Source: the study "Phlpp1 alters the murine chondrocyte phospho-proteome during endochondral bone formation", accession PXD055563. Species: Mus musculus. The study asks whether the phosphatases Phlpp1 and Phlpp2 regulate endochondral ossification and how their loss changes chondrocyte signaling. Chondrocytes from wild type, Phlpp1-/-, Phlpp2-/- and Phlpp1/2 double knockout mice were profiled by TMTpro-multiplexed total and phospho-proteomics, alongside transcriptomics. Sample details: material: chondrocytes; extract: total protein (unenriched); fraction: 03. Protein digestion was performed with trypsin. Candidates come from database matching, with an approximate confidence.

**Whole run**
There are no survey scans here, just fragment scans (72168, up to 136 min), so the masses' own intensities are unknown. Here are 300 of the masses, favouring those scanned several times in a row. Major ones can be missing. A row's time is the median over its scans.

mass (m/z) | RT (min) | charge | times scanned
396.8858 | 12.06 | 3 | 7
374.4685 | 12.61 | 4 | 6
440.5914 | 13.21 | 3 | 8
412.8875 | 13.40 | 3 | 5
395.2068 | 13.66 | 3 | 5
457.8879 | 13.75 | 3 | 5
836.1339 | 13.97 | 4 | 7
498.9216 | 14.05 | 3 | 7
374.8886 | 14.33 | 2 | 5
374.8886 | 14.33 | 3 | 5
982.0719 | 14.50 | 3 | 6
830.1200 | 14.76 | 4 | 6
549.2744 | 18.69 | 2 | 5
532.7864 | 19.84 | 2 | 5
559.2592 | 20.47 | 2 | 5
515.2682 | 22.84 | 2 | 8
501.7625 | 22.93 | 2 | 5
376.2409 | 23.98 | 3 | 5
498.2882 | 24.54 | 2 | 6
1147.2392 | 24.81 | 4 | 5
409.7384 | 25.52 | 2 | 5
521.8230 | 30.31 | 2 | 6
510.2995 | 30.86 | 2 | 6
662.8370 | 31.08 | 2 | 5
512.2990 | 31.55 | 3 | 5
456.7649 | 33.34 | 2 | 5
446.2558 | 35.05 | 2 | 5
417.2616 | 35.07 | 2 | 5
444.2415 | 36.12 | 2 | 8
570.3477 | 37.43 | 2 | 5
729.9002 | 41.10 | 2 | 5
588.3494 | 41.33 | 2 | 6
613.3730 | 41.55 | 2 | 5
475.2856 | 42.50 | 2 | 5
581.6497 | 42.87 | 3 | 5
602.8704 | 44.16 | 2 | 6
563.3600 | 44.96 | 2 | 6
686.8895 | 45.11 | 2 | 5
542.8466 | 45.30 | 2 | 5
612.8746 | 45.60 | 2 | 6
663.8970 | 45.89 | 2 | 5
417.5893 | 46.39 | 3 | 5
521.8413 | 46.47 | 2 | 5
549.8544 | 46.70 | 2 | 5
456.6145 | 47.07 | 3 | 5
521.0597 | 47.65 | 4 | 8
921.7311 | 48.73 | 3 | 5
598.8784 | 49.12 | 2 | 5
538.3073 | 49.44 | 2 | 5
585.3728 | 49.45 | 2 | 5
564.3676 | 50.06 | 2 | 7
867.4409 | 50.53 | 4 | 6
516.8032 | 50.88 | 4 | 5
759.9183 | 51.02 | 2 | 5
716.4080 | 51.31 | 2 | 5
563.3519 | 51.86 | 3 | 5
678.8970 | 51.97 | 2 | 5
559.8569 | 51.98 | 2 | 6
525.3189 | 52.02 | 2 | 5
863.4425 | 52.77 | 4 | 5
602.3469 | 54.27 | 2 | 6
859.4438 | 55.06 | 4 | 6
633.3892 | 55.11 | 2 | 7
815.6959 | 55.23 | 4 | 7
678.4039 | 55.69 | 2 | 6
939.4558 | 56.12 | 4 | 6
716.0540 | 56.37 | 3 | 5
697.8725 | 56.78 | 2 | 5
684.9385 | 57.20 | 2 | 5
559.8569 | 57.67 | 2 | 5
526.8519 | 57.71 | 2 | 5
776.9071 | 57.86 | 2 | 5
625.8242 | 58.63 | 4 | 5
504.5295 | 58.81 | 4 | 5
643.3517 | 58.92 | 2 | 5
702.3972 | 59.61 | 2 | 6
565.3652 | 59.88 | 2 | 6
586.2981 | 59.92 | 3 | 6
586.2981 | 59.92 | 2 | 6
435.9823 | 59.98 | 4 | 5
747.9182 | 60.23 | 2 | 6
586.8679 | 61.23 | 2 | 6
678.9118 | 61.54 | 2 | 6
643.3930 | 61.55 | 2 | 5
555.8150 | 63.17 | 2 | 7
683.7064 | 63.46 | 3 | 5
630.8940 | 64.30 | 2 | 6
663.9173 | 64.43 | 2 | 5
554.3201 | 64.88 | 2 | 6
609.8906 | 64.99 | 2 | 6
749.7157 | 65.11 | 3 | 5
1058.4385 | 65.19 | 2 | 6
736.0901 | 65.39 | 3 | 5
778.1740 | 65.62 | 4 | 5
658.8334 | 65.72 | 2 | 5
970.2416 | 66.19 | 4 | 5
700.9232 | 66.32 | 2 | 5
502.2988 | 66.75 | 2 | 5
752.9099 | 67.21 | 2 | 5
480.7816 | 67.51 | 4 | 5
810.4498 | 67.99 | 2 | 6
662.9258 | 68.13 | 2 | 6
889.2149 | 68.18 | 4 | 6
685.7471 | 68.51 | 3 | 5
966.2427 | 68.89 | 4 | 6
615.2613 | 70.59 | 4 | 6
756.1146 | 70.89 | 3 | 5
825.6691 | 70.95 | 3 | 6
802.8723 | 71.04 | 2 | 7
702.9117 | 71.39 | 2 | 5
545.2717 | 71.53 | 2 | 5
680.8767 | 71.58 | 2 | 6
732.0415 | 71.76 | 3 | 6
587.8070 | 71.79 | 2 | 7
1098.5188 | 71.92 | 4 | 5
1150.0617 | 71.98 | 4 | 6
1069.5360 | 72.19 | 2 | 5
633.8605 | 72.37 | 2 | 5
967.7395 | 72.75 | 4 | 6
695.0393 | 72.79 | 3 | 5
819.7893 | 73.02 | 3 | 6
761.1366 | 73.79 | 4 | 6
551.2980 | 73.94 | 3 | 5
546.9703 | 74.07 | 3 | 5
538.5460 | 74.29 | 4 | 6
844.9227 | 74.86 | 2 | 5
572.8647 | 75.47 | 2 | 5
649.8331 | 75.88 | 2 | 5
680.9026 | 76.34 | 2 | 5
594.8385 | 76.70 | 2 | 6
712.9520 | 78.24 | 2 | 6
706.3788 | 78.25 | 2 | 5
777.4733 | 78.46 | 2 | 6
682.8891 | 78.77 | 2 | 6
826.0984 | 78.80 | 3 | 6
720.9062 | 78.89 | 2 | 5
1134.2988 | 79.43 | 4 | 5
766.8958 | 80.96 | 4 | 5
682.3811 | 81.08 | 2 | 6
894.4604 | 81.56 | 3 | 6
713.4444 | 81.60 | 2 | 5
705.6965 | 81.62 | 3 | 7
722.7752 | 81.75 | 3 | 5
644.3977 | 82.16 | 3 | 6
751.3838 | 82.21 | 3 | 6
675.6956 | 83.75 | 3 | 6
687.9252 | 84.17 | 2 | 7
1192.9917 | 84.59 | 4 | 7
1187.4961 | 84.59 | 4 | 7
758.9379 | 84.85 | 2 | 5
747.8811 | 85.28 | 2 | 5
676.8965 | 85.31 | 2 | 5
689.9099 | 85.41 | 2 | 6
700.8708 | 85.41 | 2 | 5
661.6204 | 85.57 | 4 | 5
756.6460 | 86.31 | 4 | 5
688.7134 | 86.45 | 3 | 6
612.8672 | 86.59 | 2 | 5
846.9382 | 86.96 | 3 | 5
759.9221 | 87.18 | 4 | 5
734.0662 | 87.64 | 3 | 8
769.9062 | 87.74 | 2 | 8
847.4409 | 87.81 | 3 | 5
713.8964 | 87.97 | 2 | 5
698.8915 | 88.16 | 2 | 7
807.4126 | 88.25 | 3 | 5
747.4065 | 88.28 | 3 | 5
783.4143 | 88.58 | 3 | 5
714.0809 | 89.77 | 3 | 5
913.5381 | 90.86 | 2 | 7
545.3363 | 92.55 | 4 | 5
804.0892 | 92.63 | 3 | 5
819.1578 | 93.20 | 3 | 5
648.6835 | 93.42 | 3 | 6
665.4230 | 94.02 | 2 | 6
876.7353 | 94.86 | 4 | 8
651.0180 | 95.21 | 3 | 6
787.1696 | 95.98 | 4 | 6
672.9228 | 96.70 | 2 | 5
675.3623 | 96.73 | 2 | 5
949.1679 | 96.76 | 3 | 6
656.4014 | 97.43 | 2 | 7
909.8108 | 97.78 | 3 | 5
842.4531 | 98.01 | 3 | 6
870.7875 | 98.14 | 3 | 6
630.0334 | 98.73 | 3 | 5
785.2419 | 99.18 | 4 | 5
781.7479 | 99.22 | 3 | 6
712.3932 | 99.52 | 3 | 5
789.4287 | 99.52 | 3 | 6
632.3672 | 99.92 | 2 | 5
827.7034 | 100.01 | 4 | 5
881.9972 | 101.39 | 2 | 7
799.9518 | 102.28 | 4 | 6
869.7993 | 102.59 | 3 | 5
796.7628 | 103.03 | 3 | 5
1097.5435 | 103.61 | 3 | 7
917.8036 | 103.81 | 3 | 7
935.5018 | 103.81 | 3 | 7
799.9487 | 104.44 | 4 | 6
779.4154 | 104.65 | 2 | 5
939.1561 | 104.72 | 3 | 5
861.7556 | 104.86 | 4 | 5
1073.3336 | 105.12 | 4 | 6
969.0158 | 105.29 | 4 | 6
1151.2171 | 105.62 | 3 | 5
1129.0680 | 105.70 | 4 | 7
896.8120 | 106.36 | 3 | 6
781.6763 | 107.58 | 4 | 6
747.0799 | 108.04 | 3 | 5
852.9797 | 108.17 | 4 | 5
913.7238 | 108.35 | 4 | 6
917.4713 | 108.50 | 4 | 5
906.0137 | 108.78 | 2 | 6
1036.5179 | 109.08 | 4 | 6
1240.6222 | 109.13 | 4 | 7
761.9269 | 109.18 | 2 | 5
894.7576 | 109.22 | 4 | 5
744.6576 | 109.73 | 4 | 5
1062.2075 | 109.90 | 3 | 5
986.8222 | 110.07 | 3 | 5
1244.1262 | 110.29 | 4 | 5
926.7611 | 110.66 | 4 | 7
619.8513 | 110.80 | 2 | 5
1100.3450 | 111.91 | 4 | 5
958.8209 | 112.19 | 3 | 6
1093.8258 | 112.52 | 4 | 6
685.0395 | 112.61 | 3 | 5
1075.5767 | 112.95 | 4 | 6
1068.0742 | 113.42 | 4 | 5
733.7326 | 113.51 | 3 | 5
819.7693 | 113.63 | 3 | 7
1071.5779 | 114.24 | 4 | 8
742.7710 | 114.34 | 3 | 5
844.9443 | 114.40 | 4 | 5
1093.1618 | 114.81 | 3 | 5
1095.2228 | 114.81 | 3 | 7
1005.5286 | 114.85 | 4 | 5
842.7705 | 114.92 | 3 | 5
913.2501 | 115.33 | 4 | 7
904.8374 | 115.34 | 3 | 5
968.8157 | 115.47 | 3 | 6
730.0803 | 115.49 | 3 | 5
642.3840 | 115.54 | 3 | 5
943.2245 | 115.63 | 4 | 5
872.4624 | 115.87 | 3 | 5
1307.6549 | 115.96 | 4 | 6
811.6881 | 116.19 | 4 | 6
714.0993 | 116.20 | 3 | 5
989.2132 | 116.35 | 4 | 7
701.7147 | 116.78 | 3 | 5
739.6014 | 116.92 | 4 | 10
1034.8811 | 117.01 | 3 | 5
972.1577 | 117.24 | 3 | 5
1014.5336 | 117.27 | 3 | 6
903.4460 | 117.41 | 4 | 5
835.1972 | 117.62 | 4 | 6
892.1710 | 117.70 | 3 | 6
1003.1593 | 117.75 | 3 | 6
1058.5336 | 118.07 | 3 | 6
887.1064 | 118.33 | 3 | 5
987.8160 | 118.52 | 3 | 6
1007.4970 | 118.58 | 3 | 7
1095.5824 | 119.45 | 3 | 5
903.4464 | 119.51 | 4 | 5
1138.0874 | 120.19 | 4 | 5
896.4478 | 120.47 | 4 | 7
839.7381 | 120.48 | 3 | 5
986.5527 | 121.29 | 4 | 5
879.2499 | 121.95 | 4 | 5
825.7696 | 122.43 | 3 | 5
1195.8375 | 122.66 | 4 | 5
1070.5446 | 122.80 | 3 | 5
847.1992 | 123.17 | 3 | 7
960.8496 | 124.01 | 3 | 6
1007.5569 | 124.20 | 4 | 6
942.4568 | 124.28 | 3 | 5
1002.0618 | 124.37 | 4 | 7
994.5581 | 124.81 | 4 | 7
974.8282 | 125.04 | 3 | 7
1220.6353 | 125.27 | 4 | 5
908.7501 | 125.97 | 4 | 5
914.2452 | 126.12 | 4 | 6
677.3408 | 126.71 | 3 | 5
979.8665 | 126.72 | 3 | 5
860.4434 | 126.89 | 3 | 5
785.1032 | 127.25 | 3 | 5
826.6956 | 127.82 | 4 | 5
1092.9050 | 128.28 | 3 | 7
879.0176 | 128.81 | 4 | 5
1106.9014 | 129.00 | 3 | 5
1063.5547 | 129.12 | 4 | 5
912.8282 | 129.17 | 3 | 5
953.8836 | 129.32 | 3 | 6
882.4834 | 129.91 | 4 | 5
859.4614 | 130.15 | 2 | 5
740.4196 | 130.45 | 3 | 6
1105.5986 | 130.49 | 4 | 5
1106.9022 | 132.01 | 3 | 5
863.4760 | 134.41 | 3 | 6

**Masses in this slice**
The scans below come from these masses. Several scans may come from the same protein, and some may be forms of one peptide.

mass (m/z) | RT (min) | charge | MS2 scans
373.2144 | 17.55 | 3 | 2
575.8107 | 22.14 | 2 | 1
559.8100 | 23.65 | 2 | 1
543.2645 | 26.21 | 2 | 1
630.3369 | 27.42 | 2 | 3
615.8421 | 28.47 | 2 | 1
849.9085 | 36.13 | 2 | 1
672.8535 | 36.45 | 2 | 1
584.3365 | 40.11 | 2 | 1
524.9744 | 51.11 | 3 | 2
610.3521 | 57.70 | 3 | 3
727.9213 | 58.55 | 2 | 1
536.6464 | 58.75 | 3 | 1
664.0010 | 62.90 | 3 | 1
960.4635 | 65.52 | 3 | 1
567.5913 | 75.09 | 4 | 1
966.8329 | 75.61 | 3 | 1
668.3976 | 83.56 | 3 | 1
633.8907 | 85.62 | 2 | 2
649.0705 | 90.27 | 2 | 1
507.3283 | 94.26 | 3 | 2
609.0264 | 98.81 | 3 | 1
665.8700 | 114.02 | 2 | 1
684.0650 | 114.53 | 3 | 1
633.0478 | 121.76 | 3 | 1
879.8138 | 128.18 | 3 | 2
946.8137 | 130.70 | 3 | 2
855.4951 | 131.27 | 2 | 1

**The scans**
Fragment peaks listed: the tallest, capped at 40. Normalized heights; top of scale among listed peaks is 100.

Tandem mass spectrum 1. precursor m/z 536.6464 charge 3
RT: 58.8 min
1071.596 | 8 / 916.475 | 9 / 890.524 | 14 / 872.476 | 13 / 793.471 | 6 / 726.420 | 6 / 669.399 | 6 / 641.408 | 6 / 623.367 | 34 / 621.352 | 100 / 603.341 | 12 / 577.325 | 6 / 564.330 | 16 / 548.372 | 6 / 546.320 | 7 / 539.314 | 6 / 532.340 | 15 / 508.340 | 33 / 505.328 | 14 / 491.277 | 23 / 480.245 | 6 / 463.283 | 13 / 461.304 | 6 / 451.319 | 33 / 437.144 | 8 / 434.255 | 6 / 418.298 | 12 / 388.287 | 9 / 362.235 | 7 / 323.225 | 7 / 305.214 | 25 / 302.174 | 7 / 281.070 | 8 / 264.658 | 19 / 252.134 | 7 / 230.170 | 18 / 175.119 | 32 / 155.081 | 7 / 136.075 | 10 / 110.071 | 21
Match: [+304.2071]-GTTGPPGIDGK[+304.2071]
Match confidence: 0.99
Protein: a variant or close relative of Collagen alpha-2(IX) chain (Col9a2, Q07643)
Fragment annotation:
int GP: 155.081
int GPP: 252.134
intact tag: 305.214
b1: 362.235
y1: 451.319
b2: 463.283
int PPGID: 480.245
y2: 508.340
b3-H2O: 546.320
b3: 564.330
b4-H2O: 603.341
b4: 621.352
y3: 623.367
y5: 793.471
b7: 872.476
y6: 890.524

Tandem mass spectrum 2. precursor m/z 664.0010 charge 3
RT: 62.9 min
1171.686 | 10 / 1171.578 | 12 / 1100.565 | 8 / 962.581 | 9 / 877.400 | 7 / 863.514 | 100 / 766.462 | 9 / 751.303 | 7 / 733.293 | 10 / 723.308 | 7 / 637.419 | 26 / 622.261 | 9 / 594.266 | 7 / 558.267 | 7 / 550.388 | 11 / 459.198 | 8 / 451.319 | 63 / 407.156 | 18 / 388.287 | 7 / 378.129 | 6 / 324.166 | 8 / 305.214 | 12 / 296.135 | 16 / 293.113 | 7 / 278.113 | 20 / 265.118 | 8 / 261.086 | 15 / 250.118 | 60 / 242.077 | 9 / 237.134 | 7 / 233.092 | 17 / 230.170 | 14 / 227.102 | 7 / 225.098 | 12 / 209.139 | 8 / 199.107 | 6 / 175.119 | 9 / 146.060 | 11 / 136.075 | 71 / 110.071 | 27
Match: NYEYYASHVPESVK[+304.2071]
Match confidence: 0.99
Protein: 3'(2'),5'-bisphosphate nucleotidase 1 (Bpnt1, Q9Z0S1)
Fragment annotation:
imm. H: 110.071
imm. Y: 136.075
int PE-CO: 199.107
int HV-CO: 209.139
int SH: 225.098
int PE: 227.102
int HV: 237.134
a2: 250.118
b2-NH3: 261.086
int YE-CO: 265.118
b2: 278.113
int YE: 293.113
int ASH: 296.135
intact tag: 305.214
int SHV: 324.166
b3: 407.156
y1: 451.319
int YASH: 459.198
y2: 550.388
y3: 637.419
y4: 766.462
y5: 863.514
y6: 962.581

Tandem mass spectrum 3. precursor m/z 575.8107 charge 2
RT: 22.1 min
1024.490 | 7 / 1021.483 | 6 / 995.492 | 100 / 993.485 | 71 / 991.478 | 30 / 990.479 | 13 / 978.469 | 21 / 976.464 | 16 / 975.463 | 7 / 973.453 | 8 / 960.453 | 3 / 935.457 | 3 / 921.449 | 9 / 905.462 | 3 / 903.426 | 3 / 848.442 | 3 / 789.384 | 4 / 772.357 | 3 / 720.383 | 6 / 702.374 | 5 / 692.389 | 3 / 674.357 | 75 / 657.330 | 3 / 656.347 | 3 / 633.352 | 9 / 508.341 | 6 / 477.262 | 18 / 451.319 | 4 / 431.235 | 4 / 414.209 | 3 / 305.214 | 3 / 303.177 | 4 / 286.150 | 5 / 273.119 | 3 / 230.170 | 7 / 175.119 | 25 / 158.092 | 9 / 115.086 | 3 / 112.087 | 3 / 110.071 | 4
Match: [+304.2071]-GDVGSQGAR
Match confidence: 0.99
Protein: Collagen alpha-2(IX) chain (Col9a2, Q07643)
Fragment annotation:
imm. R-NH3: 112.087
y1-NH3: 158.092
y1: 175.119
int GSQ: 273.119
y3-NH3: 286.150
y3: 303.177
intact tag: 305.214
y4-NH3: 414.209
y4: 431.235
b2: 477.262
b4: 633.352
y7-H2O: 656.347
y7-NH3: 657.330
y7: 674.357
a5: 692.389
b5-H2O: 702.374
b5: 720.383
y8-NH3: 772.357
y8: 789.384
b6: 848.442
b7: 905.462

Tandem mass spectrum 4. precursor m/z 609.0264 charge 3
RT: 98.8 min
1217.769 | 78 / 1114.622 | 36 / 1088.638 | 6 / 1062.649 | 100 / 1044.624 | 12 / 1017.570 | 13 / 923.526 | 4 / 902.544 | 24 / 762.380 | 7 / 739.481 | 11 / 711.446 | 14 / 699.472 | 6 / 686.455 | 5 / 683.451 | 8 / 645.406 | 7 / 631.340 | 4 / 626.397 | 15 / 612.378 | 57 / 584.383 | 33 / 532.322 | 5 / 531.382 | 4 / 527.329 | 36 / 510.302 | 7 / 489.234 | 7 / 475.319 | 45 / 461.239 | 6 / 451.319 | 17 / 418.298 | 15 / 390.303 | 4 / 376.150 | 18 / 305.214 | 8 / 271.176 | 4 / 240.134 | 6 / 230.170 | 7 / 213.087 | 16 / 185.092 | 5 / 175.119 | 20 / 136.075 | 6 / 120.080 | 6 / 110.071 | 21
Match: [+304.2071]-LGHVPDYLVPAALR
Match confidence: 0.99
Protein: Probable ATP-dependent RNA helicase DDX56 (Ddx56, Q9D0R4)
Fragment annotation:
imm. H: 110.071
imm. Y: 136.075
y1: 175.119
int PD-CO: 185.092
int PD: 213.087
int PAA: 240.134
y2-NH3: 271.176
intact tag: 305.214
int PDY: 376.150
a1: 390.303
b1: 418.298
b2: 475.319
int PDYL: 489.234
y5-NH3: 510.302
y5: 527.329
a3: 584.383
b3: 612.378
y6: 626.397
a4: 683.451
b4: 711.446
y7: 739.481
y8: 902.544
b6: 923.526
y9: 1017.570
y10: 1114.622

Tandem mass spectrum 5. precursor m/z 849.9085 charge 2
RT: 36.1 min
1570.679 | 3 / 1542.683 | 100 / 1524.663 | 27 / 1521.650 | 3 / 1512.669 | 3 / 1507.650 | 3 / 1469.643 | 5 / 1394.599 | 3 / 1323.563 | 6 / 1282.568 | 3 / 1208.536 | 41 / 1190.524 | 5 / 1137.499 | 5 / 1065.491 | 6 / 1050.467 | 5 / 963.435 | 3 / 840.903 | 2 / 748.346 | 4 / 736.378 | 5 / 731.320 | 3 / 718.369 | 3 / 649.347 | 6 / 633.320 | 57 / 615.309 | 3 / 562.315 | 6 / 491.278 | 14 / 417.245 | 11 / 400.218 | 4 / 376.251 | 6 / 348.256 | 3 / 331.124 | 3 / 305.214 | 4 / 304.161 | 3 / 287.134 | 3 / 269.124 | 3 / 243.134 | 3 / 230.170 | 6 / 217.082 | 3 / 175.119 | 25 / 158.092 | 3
Match: [+304.2071]-ADASSSQDSELER
Match confidence: 0.99
Protein: Protein phosphatase EYA3 (Eya3, P97480)
Fragment annotation:
y1-NH3: 158.092
y1: 175.119
int SE: 217.082
int EL: 243.134
y2-NH3: 287.134
y2: 304.161
intact tag: 305.214
int SQD: 331.124
a1: 348.256
b1: 376.251
y3-NH3: 400.218
y3: 417.245
b2: 491.278
b3: 562.315
y5-H2O: 615.309
y5: 633.320
b4: 649.347
b5-H2O: 718.369
y6-NH3: 731.320
b5: 736.378
y6: 748.346
precursor-H2O++: 840.903
y8: 963.435
y9: 1050.467
y10: 1137.499
y11-H2O: 1190.524
y11: 1208.536
b10: 1282.568
y12: 1323.563

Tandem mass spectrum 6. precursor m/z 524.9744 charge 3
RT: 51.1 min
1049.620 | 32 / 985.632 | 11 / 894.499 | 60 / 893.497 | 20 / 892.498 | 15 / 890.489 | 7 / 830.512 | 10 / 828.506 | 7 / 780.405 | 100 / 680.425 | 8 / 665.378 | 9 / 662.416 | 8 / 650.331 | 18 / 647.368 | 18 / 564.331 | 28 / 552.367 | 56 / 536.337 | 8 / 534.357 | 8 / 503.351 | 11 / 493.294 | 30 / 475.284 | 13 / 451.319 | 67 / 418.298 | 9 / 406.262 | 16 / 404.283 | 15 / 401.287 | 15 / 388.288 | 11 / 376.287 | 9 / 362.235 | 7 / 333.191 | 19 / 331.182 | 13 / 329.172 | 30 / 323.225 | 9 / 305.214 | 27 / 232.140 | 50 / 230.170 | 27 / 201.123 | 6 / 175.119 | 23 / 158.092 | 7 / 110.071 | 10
Match: [+304.2071]-TSATDLQTK[+304.2071]
Match confidence: 0.99
Protein: 3'(2'),5'-bisphosphate nucleotidase 1 (Bpnt1, Q9Z0S1)
Fragment annotation:
intact tag: 305.214
b1: 406.262
y1: 451.319
b2-H2O: 475.284
b2: 493.294
y2-H2O: 534.357
a3: 536.337
y2: 552.367
b3: 564.331
b4-H2O: 647.368
y3-H2O: 662.416
b4: 665.378
y3: 680.425
b5: 780.405
b6: 893.497

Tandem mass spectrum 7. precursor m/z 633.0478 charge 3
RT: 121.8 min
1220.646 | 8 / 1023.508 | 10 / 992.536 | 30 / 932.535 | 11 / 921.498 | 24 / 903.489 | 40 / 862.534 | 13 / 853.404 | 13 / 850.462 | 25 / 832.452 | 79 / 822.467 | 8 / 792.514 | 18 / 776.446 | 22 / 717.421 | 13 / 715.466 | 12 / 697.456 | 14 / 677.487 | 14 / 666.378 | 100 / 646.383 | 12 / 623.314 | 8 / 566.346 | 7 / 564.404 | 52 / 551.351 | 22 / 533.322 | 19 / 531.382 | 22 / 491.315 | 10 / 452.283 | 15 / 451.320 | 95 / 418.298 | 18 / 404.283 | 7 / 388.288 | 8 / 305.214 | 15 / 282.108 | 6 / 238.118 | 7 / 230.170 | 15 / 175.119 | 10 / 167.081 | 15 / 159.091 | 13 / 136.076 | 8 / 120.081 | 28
Match: [+304.2071]-FVDPSAALDLLK[+304.2071]
Match confidence: 0.99
Protein: Ubiquitin carboxyl-terminal hydrolase 28 (Usp28, Q5I043)
Fragment annotation:
imm. F: 120.081
intact tag: 305.214
y1: 451.320
b1: 452.283
b2: 551.351
y2: 564.404
b3: 666.378
y3: 677.487
y4: 792.514
a5: 822.467
b5-H2O: 832.452
b5: 850.462
b6-H2O: 903.489
b6: 921.498
b7: 992.536
b9: 1220.646

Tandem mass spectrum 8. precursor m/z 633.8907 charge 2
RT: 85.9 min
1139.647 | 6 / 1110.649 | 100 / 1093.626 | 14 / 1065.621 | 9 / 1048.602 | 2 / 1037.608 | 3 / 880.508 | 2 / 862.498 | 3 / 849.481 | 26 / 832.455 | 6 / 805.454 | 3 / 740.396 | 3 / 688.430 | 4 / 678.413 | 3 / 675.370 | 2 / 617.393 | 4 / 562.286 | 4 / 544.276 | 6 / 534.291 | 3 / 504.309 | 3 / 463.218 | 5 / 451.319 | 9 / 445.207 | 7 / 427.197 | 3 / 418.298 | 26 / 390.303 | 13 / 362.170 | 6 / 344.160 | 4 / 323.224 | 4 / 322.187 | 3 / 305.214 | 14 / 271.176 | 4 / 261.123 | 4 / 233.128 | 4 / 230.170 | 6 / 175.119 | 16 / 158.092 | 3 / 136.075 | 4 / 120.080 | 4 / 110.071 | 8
Match: [+304.2071]-IPYTTVLR
Match confidence: 0.99
Protein: FACT complex subunit SSRP1 (Ssrp1, Q08943)
Fragment annotation:
imm. Y: 136.075
y1-NH3: 158.092
y1: 175.119
y2-NH3: 271.176
intact tag: 305.214
int PYT-H2O: 344.160
int PYT: 362.170
a1: 390.303
b1: 418.298
int PYTT: 463.218
int PYTTV: 562.286
int PYTTVL: 675.370
b3: 678.413
y7-NH3: 832.455
y7: 849.481
b5-H2O: 862.498
b5: 880.508

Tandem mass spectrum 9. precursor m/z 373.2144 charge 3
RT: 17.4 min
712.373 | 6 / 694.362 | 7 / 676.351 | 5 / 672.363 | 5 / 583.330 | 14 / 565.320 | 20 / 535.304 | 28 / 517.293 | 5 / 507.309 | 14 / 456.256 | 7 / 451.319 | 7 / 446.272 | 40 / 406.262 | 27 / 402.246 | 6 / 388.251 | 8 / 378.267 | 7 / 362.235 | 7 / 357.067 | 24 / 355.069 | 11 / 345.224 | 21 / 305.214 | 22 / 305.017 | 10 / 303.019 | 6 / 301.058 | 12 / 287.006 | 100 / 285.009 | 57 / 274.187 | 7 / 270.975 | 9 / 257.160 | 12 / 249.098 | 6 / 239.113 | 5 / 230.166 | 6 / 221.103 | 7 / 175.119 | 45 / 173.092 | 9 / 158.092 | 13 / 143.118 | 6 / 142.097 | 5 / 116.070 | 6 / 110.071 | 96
Match: [+304.2071]-TEHTAVR
Match confidence: 0.99
Protein: Host cell factor 2 (Hcfc2, Q9D968)
Fragment annotation:
imm. H: 110.071
y1-NH3: 158.092
int TA: 173.092
y1: 175.119
int HT-H2O: 221.103
int HT: 239.113
y2-NH3: 257.160
y2: 274.187
intact tag: 305.214
y3: 345.224
a1: 378.267
b1: 406.262
y4: 446.272
a2: 507.309
b2-H2O: 517.293
b2: 535.304
y5-H2O: 565.320
y5: 583.330
b3: 672.363
y6-H2O: 694.362
y6: 712.373

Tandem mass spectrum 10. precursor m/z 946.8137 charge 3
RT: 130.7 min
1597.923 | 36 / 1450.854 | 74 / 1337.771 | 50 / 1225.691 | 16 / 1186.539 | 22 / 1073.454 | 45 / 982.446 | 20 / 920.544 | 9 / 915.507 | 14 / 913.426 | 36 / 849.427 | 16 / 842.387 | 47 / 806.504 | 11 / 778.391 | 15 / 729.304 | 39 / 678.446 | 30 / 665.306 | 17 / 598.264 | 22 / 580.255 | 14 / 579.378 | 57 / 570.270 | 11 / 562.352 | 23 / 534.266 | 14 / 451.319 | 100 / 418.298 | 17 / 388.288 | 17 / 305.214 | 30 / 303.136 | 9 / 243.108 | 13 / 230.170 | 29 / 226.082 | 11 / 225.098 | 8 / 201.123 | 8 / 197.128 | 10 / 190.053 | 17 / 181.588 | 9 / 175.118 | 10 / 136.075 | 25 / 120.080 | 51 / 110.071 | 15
Match: [+42.0106]-M[+15.9949]IASHMIAC[+57.0215]LFTELNQNQVQK[+304.2071]
Match confidence: 0.99
Protein: Hexokinase-2 (Hk2, O08528)
Fragment annotation:
imm. H: 110.071
imm. F: 120.080
b1: 190.053
int SH: 225.098
int NQ: 243.108
b2: 303.136
intact tag: 305.214
y1: 451.319
b5-CH4SO: 534.266
y2-NH3: 562.352
a5: 570.270
y2: 579.378
b5-H2O: 580.255
b5: 598.264
b6-CH4SO: 665.306
y3: 678.446
b6: 729.304
b7-CH4SO: 778.391
y4: 806.504
b7: 842.387
b8-CH4SO: 849.427
b8: 913.426
y5: 920.544
b9: 1073.454
b10: 1186.539

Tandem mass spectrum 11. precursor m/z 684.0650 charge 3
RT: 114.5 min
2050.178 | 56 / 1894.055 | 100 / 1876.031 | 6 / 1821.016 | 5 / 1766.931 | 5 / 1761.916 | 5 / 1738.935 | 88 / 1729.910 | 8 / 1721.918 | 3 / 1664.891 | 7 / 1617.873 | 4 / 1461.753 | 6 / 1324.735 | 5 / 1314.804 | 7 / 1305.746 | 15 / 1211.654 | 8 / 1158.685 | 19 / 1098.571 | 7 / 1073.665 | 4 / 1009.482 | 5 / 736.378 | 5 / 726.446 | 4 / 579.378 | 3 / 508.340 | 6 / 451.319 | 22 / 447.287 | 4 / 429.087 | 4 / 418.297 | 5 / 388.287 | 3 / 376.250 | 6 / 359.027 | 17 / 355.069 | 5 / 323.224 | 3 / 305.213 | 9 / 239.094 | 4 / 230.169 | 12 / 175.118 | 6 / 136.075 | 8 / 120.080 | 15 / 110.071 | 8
Match: not identified

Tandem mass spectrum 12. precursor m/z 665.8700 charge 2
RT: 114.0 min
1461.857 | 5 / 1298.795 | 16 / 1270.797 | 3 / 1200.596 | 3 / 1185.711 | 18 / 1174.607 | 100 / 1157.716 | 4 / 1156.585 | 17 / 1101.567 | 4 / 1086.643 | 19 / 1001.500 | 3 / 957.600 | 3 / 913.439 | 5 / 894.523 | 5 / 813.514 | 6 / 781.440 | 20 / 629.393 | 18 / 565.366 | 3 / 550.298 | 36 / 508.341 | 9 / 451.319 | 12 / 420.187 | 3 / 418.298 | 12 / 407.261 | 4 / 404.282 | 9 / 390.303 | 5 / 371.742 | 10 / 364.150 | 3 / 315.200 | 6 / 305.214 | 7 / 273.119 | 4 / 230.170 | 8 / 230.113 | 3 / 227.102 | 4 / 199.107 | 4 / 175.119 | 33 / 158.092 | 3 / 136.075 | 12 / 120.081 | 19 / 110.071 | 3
Match: [+304.2071]-LFTDLFDR
Match confidence: 0.99
Protein: Casein kinase I isoform gamma-3 (Csnk1g3, Q8C4X2) (or a close relative)
Fragment annotation:
imm. F: 120.081
y1-NH3: 158.092
y1: 175.119
y2-NH3: 273.119
intact tag: 305.214
int FTD: 364.150
a1: 390.303
b1: 418.298
y3-NH3: 420.187
y4: 550.298
b2: 565.366
b4: 781.440
b5: 894.523
y7: 913.439

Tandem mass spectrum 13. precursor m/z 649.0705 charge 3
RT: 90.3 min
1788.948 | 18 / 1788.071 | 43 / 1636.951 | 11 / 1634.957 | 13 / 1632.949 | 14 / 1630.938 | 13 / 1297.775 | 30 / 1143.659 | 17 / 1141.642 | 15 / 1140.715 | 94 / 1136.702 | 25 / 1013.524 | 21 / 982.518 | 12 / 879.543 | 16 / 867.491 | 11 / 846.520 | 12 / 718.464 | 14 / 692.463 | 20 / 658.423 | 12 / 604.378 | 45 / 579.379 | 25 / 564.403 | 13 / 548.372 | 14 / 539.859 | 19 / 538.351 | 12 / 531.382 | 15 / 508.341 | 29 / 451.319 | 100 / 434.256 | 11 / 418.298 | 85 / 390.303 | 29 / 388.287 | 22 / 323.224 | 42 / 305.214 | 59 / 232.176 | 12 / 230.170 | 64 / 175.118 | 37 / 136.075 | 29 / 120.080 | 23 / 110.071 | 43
Match: [+304.2071]-K[+304.2071]LIDEMVGK[+304.2071]
Match confidence: 0.98
Protein: Protein XRP2 (Rp2, Q9EPK2)
Fragment annotation:
intact tag: 305.214
y1: 451.319
y2: 508.341
b4++: 539.859
b5++: 604.378
y5: 867.491
y6: 982.518

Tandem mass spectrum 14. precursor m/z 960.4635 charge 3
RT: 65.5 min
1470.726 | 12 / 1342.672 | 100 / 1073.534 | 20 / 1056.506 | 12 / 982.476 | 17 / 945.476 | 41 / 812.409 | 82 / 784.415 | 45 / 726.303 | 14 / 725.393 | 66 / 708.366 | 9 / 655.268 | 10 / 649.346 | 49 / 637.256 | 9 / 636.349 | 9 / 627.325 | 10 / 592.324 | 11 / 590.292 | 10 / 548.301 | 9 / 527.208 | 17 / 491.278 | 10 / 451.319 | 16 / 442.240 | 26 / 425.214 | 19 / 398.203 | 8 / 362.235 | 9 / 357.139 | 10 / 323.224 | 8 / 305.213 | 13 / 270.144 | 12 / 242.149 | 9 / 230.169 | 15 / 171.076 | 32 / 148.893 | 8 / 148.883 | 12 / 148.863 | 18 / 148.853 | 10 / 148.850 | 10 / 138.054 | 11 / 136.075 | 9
Match: [+304.2071]-GETGYP[+15.9949]GPSGDAGAP[+15.9949]GVQGYP[+15.9949]GLP[+15.9949]GPR
Match confidence: 0.35
Protein: a variant or close relative of Collagen alpha-2(IX) chain (Col9a2, Q07643), if the peptide is right
Fragment annotation:
imm. Y: 136.075
int P[+15.9949]G: 171.076
int P[+15.9949]GV: 270.144
intact tag: 305.213
int PSGD: 357.139
b1: 362.235
int P[+15.9949]GVQ: 398.203
y4-NH3: 425.214
y4: 442.240
b2: 491.278
int P[+15.9949]GPSGD: 527.208
b3: 592.324
b4: 649.346
y7-NH3: 708.366
y7: 725.393
a5: 784.415
b5: 812.409
y9: 945.476
b7: 982.476
y10-NH3: 1056.506
y10: 1073.534
y13: 1342.672
y15: 1470.726

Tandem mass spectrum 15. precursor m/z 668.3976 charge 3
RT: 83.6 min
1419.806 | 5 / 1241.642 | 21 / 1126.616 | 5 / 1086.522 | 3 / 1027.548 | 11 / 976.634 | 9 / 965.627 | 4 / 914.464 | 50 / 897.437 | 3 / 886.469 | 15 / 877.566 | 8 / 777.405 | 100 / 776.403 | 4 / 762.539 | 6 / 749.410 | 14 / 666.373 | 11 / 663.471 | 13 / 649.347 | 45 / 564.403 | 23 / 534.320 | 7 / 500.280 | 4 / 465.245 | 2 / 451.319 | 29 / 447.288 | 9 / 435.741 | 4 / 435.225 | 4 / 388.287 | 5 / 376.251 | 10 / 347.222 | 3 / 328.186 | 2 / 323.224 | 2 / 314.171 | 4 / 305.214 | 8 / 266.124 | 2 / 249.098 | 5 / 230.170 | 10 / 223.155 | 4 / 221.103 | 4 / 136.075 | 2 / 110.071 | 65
Match: [+304.2071]-AASDQHIVDVVLK[+304.2071]
Match confidence: 0.99
Protein: Collagen alpha-2(IX) chain (Col9a2, Q07643)
Fragment annotation:
imm. H: 110.071
int QH: 266.124
intact tag: 305.214
int VDV: 314.171
int IVD: 328.186
b1: 376.251
b2: 447.288
y1: 451.319
int HIVD: 465.245
b3: 534.320
y2: 564.403
b4: 649.347
y3: 663.471
a5: 749.410
y4: 762.539
b5: 777.405
y5: 877.566
a6: 886.469
b6-NH3: 897.437
b6: 914.464
y6: 976.634
b7: 1027.548
b8: 1126.616
b9: 1241.642

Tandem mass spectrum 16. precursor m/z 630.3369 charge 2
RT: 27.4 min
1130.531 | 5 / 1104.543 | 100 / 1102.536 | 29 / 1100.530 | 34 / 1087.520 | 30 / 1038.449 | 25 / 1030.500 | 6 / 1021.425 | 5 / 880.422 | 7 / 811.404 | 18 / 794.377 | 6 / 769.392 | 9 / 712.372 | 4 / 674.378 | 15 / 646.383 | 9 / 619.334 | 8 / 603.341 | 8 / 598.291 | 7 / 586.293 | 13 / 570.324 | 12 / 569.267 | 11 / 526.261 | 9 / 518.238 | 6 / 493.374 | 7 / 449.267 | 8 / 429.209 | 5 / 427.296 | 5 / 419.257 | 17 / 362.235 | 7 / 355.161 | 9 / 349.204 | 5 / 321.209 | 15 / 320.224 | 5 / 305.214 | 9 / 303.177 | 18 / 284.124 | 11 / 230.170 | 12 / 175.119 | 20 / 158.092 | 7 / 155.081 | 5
Match: [+304.2071]-GSPGAPGEAGR
Match confidence: 0.99
Protein: Collagen alpha-2(IX) chain (Col9a2, Q07643)
Fragment annotation:
y1-NH3: 158.092
y1: 175.119
int PGE: 284.124
y3: 303.177
intact tag: 305.214
int APGE: 355.161
b1: 362.235
b2: 449.267
y6-NH3: 569.267
y6: 586.293
b4: 603.341
a5: 646.383
b5: 674.378
y9-NH3: 794.377
y9: 811.404
y10-H2O: 880.422

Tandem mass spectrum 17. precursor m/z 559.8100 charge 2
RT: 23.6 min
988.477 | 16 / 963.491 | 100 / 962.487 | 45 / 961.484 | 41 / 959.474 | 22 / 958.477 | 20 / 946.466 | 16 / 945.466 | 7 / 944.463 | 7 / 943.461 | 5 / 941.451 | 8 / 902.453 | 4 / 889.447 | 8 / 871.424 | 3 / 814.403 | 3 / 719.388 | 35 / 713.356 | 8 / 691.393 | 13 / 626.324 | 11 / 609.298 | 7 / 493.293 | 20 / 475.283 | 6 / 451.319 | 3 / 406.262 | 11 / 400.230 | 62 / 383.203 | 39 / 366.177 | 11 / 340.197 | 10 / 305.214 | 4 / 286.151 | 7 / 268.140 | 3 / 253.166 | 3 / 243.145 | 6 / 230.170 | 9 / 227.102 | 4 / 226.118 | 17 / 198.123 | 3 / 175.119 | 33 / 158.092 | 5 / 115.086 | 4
Match: [+304.2071]-TSPEPQR
Match confidence: 0.95
Protein: Large proline-rich protein BAG6 (Bag6, Q9Z1R2)
Fragment annotation:
y1-NH3: 158.092
y1: 175.119
y2-NH3: 286.151
intact tag: 305.214
y3-NH3: 383.203
y3: 400.230
b1: 406.262
b2-H2O: 475.283
b2: 493.293
y5-NH3: 609.298
y5: 626.324
a4: 691.393
y6: 713.356
b4: 719.388

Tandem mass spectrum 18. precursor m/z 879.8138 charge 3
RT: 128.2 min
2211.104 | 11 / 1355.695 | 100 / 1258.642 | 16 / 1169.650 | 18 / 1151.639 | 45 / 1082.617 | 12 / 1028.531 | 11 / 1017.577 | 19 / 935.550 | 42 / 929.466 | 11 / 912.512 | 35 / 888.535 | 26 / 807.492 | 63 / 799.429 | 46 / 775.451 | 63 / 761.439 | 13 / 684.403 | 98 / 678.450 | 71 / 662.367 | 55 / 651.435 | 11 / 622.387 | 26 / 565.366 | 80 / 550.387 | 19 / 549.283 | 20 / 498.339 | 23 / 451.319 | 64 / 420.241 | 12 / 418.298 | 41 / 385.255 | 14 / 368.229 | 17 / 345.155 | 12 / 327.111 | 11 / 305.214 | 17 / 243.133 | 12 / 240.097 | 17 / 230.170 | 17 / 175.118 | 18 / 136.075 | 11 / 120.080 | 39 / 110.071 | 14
Match: [+304.2071]-LFLEQFSIPSC[+57.0215]VLN[+0.9840]GELPLR
Match confidence: 0.99
Protein: Probable ATP-dependent RNA helicase DDX56 (Ddx56, Q9D0R4)
Fragment annotation:
imm. F: 120.080
y1: 175.118
int LE: 243.133
intact tag: 305.214
y3-NH3: 368.229
y3: 385.255
b1: 418.298
y4: 498.339
b2: 565.366
b3: 678.450
y6: 684.403
y7: 799.429
b4: 807.492
y8: 912.512
b5: 935.550
y18-NH3++: 1028.531
b6: 1082.617
b7-H2O: 1151.639
b7: 1169.650
y11: 1258.642
y12: 1355.695

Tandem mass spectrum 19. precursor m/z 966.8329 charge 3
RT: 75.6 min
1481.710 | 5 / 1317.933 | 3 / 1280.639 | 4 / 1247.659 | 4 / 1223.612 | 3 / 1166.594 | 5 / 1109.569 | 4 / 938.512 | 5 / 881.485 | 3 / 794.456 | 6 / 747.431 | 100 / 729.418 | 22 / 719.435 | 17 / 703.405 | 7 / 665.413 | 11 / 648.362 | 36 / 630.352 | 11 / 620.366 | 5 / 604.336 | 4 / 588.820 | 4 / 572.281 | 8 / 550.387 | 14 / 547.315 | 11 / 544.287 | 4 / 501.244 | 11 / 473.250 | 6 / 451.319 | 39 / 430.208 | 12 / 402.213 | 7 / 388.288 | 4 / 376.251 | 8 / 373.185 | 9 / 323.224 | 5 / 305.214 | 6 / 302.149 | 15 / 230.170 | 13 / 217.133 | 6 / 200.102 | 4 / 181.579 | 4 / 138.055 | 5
Match: [+304.2071]-AGNTVPFGAGAAVGGSGGGGGGGSEDVK[+304.2071]
Match confidence: 0.99
Protein: Insulin receptor substrate 1 (Irs1, P35569)
Fragment annotation:
int AGA: 200.102
int PFG: 302.149
intact tag: 305.214
int PFGA: 373.185
b1: 376.251
int PFGAG: 430.208
y1: 451.319
int PFGAGA: 501.244
b3: 547.315
y2: 550.387
a4: 620.366
b4-H2O: 630.352
b4: 648.362
y3: 665.413
a5: 719.435
b5-H2O: 729.418
b5: 747.431
y4: 794.456
y5: 881.485
y6: 938.512
y9: 1109.569
y10: 1166.594
y11: 1223.612
b11: 1247.659
y12: 1280.639
y15: 1481.710

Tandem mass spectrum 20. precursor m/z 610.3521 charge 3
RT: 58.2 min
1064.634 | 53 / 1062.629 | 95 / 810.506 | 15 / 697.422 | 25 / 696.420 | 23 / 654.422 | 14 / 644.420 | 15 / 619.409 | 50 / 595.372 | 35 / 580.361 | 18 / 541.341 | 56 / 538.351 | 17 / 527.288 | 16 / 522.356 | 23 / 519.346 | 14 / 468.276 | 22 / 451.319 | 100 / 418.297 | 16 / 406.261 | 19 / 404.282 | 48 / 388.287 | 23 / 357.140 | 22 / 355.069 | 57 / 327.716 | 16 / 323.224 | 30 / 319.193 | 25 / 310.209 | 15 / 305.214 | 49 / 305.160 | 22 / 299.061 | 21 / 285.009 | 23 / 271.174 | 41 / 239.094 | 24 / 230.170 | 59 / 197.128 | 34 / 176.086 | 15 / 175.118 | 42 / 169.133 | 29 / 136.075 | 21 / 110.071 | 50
Match: [+304.2071]-VHLAEPSGDPAK[+304.2071]
Match confidence: 0.99
Protein: 14 kDa phosphohistidine phosphatase (Phpt1, Q9DAK9)
Fragment annotation:
imm. H: 110.071
b2++: 271.174
intact tag: 305.214
y3++: 310.209
b3++: 327.716
int PSGD: 357.140
b1: 404.282
y1: 451.319
y2: 522.356
b2: 541.341
y3: 619.409
b3: 654.422

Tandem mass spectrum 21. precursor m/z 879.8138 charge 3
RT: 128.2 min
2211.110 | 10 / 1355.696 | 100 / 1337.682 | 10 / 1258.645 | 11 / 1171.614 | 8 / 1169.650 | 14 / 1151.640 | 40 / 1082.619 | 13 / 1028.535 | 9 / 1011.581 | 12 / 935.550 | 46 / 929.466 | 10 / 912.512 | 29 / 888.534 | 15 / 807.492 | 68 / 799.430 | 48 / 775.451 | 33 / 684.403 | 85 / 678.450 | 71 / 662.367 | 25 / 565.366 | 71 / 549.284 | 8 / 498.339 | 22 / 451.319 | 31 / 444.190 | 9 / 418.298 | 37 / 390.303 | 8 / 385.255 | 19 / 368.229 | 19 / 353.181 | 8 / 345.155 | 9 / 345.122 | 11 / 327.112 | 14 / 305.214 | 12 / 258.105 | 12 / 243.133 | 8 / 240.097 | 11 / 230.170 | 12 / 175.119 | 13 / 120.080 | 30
Same precursor as scan 18 and at about the same time. Shared peaks include that scan's y1, y3, y4, y6, y7, y8, y11 and y12.
Match: [+304.2071]-LFLEQFSIPSC[+57.0215]VLN[+0.9840]GELPLR
Match confidence: 0.99
Protein: Probable ATP-dependent RNA helicase DDX56 (Ddx56, Q9D0R4)
Fragment annotation:
imm. F: 120.080
y1: 175.119
int LE: 243.133
intact tag: 305.214
int PSC[+57.0215]-H2O: 327.112
int PSC[+57.0215]: 345.122
y3-NH3: 368.229
y3: 385.255
a1: 390.303
b1: 418.298
int PSC[+57.0215]V: 444.190
y4: 498.339
b2: 565.366
b3: 678.450
y6: 684.403
y7: 799.430
b4: 807.492
y8: 912.512
b5: 935.550
y9: 1011.581
b6: 1082.619
b7-H2O: 1151.640
b7: 1169.650
y10: 1171.614
y11: 1258.645
y12-H2O: 1337.682
y12: 1355.696

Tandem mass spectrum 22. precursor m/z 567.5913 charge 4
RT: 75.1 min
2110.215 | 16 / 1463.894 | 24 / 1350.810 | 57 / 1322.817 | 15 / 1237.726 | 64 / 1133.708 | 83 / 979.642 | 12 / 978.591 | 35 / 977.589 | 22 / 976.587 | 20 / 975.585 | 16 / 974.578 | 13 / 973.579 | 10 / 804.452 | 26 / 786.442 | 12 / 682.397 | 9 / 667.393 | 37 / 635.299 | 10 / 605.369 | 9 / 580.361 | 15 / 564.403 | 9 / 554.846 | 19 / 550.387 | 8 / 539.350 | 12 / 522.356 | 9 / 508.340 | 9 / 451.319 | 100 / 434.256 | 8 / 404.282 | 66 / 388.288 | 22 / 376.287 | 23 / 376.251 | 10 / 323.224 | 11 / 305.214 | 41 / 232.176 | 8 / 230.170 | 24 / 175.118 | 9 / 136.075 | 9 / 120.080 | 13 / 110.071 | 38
Match: [+304.2071]-EIK[+304.2071]EELLHSEK[+304.2071]
Match confidence: 0.99
Protein: Probable ATP-dependent RNA helicase DDX56 (Ddx56, Q9D0R4)
Fragment annotation:
imm. H: 110.071
intact tag: 305.214
b1: 434.256
y1: 451.319
b4++: 554.846
y2: 580.361
y3: 667.393
y4-H2O: 786.442
y4: 804.452
b3: 979.642
b5: 1237.726
a6: 1322.817
b6: 1350.810
b7: 1463.894

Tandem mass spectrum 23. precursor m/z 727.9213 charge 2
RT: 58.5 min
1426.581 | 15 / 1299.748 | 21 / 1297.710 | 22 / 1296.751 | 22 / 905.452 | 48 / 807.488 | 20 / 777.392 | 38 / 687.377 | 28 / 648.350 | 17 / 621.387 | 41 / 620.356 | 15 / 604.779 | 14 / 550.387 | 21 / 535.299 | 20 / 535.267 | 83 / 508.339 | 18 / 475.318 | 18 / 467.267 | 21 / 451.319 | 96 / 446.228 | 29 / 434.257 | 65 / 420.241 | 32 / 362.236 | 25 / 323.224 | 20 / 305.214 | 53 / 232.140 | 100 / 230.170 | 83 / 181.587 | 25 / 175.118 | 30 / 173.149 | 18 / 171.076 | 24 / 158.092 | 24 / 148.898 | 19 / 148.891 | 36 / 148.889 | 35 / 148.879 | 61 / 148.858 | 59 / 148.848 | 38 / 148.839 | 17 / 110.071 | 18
Match: [+304.2071]-DDIEQVK[+304.2071]
Match confidence: 0.99
Protein: Integrin beta-3 (Itgb3, O54890)
Fragment annotation:
intact tag: 305.214
b1: 420.241
y1: 451.319
b2: 535.267
y2: 550.387
a3: 620.356
b3: 648.350
b4: 777.392
y4: 807.488
b5: 905.452

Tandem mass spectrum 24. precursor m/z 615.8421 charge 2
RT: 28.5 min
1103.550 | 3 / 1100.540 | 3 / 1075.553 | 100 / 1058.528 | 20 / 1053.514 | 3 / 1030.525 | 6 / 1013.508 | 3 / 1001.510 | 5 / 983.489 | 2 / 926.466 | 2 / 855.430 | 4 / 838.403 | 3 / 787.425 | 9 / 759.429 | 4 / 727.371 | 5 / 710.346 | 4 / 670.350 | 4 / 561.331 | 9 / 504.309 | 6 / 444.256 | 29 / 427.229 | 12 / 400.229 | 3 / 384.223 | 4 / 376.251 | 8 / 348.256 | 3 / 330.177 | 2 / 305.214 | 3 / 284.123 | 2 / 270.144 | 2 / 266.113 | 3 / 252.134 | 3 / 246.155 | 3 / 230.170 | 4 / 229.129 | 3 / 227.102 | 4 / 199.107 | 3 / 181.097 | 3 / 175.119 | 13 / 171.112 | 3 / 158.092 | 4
Match: [+304.2071]-AQGPEPTAR
Match confidence: 0.99
Protein: Codanin-1 (Cdan1, Q8CC12)
Fragment annotation:
y1-NH3: 158.092
y1: 175.119
y2-NH3: 229.129
y2: 246.155
int PTA-H2O: 252.134
int GPE-H2O: 266.113
int PTA: 270.144
int GPE: 284.123
intact tag: 305.214
y3-NH3: 330.177
a1: 348.256
b1: 376.251
y4-NH3: 427.229
y4: 444.256
b2: 504.309
b3: 561.331
y6: 670.350
y7-NH3: 710.346
y7: 727.371
a5: 759.429
b5: 787.425
y8-NH3: 838.403
y8: 855.430

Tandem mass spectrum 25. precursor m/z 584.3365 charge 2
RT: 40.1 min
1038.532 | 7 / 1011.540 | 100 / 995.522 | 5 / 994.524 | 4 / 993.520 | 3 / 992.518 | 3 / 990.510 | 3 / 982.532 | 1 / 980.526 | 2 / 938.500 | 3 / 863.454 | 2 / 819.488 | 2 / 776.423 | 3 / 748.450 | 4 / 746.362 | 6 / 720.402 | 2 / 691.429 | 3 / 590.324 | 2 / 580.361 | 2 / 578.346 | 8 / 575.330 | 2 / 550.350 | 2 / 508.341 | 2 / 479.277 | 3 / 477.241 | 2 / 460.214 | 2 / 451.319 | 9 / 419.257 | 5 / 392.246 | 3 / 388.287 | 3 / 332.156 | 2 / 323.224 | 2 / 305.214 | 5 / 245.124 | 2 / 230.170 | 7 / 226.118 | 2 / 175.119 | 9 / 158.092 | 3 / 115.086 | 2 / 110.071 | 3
Match: [+304.2071]-SSVIGASSR
Match confidence: 0.99
Protein: Phosducin-like protein (Pdcl, Q9DBX2)
Fragment annotation:
y1-NH3: 158.092
y1: 175.119
y2-NH3: 245.124
intact tag: 305.214
y3-NH3: 332.156
b1: 392.246
y5-NH3: 460.214
y5: 477.241
b2: 479.277
a3: 550.350
precursor-H2O++: 575.330
b3: 578.346
y6: 590.324
b4: 691.429
b5: 748.450
y8: 776.423
b6: 819.488

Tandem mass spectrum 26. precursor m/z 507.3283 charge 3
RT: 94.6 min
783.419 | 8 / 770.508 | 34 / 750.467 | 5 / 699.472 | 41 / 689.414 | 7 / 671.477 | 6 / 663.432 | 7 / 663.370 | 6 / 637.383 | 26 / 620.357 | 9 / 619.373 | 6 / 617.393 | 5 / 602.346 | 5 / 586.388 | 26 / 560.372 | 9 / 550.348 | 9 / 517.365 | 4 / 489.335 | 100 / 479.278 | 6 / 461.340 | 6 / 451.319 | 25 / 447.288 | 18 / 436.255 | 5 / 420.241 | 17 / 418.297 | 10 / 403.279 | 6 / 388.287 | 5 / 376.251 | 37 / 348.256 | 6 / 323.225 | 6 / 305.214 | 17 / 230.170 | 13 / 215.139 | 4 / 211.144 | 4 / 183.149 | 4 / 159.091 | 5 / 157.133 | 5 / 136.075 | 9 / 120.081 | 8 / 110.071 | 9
Match: [+304.2071]-AIPLALEGK[+304.2071]
Match confidence: 0.99
Protein: Probable ATP-dependent RNA helicase DDX56 (Ddx56, Q9D0R4)
Fragment annotation:
int IP-CO: 183.149
int IP: 211.144
intact tag: 305.214
a1: 348.256
b1: 376.251
y1: 451.319
a2: 461.340
b2: 489.335
b3: 586.388
y3-H2O: 619.373
y3-NH3: 620.357
y3: 637.383
a4: 671.477
b4: 699.472
y4: 750.467
b5: 770.508

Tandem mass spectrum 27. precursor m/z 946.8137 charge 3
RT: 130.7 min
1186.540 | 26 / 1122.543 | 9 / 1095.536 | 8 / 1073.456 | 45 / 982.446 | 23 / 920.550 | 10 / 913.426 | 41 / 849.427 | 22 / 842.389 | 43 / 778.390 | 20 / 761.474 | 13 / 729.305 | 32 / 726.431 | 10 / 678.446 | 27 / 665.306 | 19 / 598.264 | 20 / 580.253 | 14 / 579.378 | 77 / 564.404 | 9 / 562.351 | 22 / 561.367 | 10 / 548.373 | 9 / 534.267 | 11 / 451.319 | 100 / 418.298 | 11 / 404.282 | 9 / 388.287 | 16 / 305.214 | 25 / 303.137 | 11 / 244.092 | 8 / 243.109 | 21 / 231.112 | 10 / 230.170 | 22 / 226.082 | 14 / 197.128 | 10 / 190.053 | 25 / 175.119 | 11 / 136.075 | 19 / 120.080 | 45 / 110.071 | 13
Same precursor as scan 10 and at about the same time. The peaks in common include that scan's b7, b8, b9, b10, y1, y2, y3 and y5.
Match: [+42.0106]-M[+15.9949]IASHMIAC[+57.0215]LFTELNQNQVQK[+304.2071]
Match confidence: 0.99
Protein: Hexokinase-2 (Hk2, O08528)
Fragment annotation:
imm. H: 110.071
imm. F: 120.080
b1: 190.053
int NQ: 243.109
b2: 303.137
intact tag: 305.214
y1: 451.319
b5-CH4SO: 534.267
y2-H2O: 561.367
y2-NH3: 562.351
y2: 579.378
b5-H2O: 580.253
b5: 598.264
b6-CH4SO: 665.306
y3: 678.446
b6: 729.305
b7-CH4SO: 778.390
b7: 842.389
b8-CH4SO: 849.427
b8: 913.426
y5: 920.550
b9: 1073.456
b10-CH4SO: 1122.543
b10: 1186.540

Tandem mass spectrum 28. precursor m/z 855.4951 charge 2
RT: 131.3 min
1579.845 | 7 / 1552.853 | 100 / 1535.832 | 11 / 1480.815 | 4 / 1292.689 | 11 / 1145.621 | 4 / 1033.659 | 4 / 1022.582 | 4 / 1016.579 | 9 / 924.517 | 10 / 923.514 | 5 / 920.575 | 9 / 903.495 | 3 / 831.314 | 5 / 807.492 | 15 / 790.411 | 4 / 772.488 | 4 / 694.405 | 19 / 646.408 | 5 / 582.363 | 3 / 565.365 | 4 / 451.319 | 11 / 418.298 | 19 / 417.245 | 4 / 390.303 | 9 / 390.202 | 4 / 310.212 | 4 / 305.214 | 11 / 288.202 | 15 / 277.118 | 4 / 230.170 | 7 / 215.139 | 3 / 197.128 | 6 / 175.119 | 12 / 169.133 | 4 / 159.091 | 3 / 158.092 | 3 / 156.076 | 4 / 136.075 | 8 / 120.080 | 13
Match: [+304.2071]-LFELILMEEIR
Match confidence: 0.99
Protein: RAC-beta serine/threonine-protein kinase (Akt2, Q60823) (or a close relative)
Fragment annotation:
imm. F: 120.080
y1-NH3: 158.092
y1: 175.119
int FE: 277.118
y2: 288.202
intact tag: 305.214
int FEL: 390.202
a1: 390.303
y3: 417.245
b1: 418.298
b2: 565.365
b3: 694.405
y6: 790.411
b4: 807.492
y7: 903.495
b5: 920.575
y8: 1016.579
b6: 1033.659
y9: 1145.621
y10: 1292.689

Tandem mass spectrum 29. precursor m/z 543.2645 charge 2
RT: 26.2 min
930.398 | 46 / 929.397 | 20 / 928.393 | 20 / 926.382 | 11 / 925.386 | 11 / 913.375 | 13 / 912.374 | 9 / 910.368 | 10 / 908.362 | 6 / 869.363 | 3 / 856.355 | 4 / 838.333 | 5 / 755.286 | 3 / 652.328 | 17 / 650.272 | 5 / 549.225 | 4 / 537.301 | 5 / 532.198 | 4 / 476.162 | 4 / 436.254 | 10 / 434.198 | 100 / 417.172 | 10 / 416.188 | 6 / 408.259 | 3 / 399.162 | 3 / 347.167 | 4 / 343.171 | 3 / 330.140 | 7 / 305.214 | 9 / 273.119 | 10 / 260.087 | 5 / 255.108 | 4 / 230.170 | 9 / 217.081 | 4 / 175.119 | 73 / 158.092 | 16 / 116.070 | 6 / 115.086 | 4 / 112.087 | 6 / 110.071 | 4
Match: [+304.2071]-MTDSGDR
Match confidence: 0.99
Protein: DNA/RNA-binding protein KIN17 (Kin, Q8K339)
Fragment annotation:
imm. R-NH3: 112.087
y1-NH3: 158.092
y1: 175.119
int TD: 217.081
int DSG: 260.087
y2-NH3: 273.119
intact tag: 305.214
y3-NH3: 330.140
y3: 347.167
a1: 408.259
y4-H2O: 416.188
y4-NH3: 417.172
y4: 434.198
b1: 436.254
y5-NH3: 532.198
b2: 537.301
y5: 549.225
y6: 650.272
b3: 652.328

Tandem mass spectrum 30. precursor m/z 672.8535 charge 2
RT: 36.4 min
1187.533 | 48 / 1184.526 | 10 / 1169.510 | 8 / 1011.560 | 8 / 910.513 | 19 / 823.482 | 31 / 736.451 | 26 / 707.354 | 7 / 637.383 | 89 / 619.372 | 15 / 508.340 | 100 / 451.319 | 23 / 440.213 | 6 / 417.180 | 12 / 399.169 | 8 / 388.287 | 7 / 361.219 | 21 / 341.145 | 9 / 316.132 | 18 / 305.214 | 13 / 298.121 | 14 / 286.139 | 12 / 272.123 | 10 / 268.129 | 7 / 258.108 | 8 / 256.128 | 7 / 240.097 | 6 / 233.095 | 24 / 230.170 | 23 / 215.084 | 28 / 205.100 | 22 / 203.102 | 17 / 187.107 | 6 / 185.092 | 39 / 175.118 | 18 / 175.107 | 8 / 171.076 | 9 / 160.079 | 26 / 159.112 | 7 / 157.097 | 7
Match: MTTTSSVEGK[+304.2071]
Match confidence: 0.99
Protein: Dihydrofolate reductase (Dhfr, P00375)
Fragment annotation:
int SV-CO: 159.112
int TT-CO: 175.107
int TT-H2O: 185.092
int SV: 187.107
int TT: 203.102
a2: 205.100
b2-H2O: 215.084
b2: 233.095
int VEG-H2O: 268.129
int VEG: 286.139
intact tag: 305.214
b3-H2O: 316.132
b4-H2O: 417.180
y1: 451.319
y2: 508.340
y3-H2O: 619.372
y3: 637.383
y4: 736.451
y5: 823.482
y6: 910.513
y7: 1011.560

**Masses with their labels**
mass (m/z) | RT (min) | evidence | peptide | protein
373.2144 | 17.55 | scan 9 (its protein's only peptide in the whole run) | [+304.2071]-TEHTAVR | Hcfc2 (rests on one peptide)
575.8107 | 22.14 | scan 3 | [+304.2071]-GDVGSQGAR | Col9a2
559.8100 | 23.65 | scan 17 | [+304.2071]-TSPEPQR | Bag6
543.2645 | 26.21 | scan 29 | [+304.2071]-MTDSGDR | Kin
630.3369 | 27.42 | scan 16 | [+304.2071]-GSPGAPGEAGR | Col9a2
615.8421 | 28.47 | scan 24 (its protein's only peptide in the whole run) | [+304.2071]-AQGPEPTAR | Cdan1 (rests on one peptide)
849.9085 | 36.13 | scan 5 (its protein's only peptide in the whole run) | [+304.2071]-ADASSSQDSELER | Eya3 (rests on one peptide)
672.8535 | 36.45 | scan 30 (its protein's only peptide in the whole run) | MTTTSSVEGK[+304.2071] | Dhfr (rests on one peptide)
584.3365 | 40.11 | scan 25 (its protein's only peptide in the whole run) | [+304.2071]-SSVIGASSR | Pdcl (rests on one peptide)
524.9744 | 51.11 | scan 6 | [+304.2071]-TSATDLQTK[+304.2071] | Bpnt1
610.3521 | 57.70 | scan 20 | [+304.2071]-VHLAEPSGDPAK[+304.2071] | Phpt1
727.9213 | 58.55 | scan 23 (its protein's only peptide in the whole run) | [+304.2071]-DDIEQVK[+304.2071] | Itgb3 (rests on one peptide)
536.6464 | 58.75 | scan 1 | [+304.2071]-GTTGPPGIDGK[+304.2071] | a variant or close relative of Col9a2
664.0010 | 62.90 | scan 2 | NYEYYASHVPESVK[+304.2071] | Bpnt1
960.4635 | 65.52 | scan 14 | [+304.2071]-GETGYP[+15.9949]GPSGDAGAP[+15.9949]GVQGYP[+15.9949]GLP[+15.9949]GPR (only a guess) | a variant or close relative of Col9a2, if the peptide is right
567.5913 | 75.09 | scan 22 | [+304.2071]-EIK[+304.2071]EELLHSEK[+304.2071] | Ddx56
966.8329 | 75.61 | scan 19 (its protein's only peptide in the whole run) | [+304.2071]-AGNTVPFGAGAAVGGSGGGGGGGSEDVK[+304.2071] | Irs1 (rests on one peptide)
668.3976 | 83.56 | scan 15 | [+304.2071]-AASDQHIVDVVLK[+304.2071] | Col9a2
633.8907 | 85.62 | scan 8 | [+304.2071]-IPYTTVLR | Ssrp1
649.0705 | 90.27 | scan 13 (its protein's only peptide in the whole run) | [+304.2071]-K[+304.2071]LIDEMVGK[+304.2071] | Rp2 (rests on one peptide)
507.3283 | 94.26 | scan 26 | [+304.2071]-AIPLALEGK[+304.2071] | Ddx56
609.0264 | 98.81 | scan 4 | [+304.2071]-LGHVPDYLVPAALR | Ddx56
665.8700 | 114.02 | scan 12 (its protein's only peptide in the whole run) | [+304.2071]-LFTDLFDR | Csnk1g3 (or a close relative) (rests on one peptide)
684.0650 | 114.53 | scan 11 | unassigned | -
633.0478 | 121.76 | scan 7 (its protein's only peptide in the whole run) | [+304.2071]-FVDPSAALDLLK[+304.2071] | Usp28 (rests on one peptide)
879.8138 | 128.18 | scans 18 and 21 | [+304.2071]-LFLEQFSIPSC[+57.0215]VLN[+0.9840]GELPLR | Ddx56
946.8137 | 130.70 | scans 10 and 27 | [+42.0106]-M[+15.9949]IASHMIAC[+57.0215]LFTELNQNQVQK[+304.2071] | Hk2
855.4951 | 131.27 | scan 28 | [+304.2071]-LFELILMEEIR | Akt2 (or a close relative)

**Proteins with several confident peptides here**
- Scans 1, 3, 15 and 16: 4 peptides of Collagen alpha-2(IX) chain (Col9a2, Q07643) or of its close relatives. Scan 14 may belong here too.
- Scans 2 and 6: 2 peptides of 3'(2'),5'-bisphosphate nucleotidase 1 (Bpnt1, Q9Z0S1). These scans cover residues 41-49 and 290-303 of its 308 residues.
- Scans 4, 18, 21, 22 and 26: 4 peptides of Probable ATP-dependent RNA helicase DDX56 (Ddx56, Q9D0R4). These scans cover residues 37-45, 276-295, 449-459 and 489-502 of its 546 residues.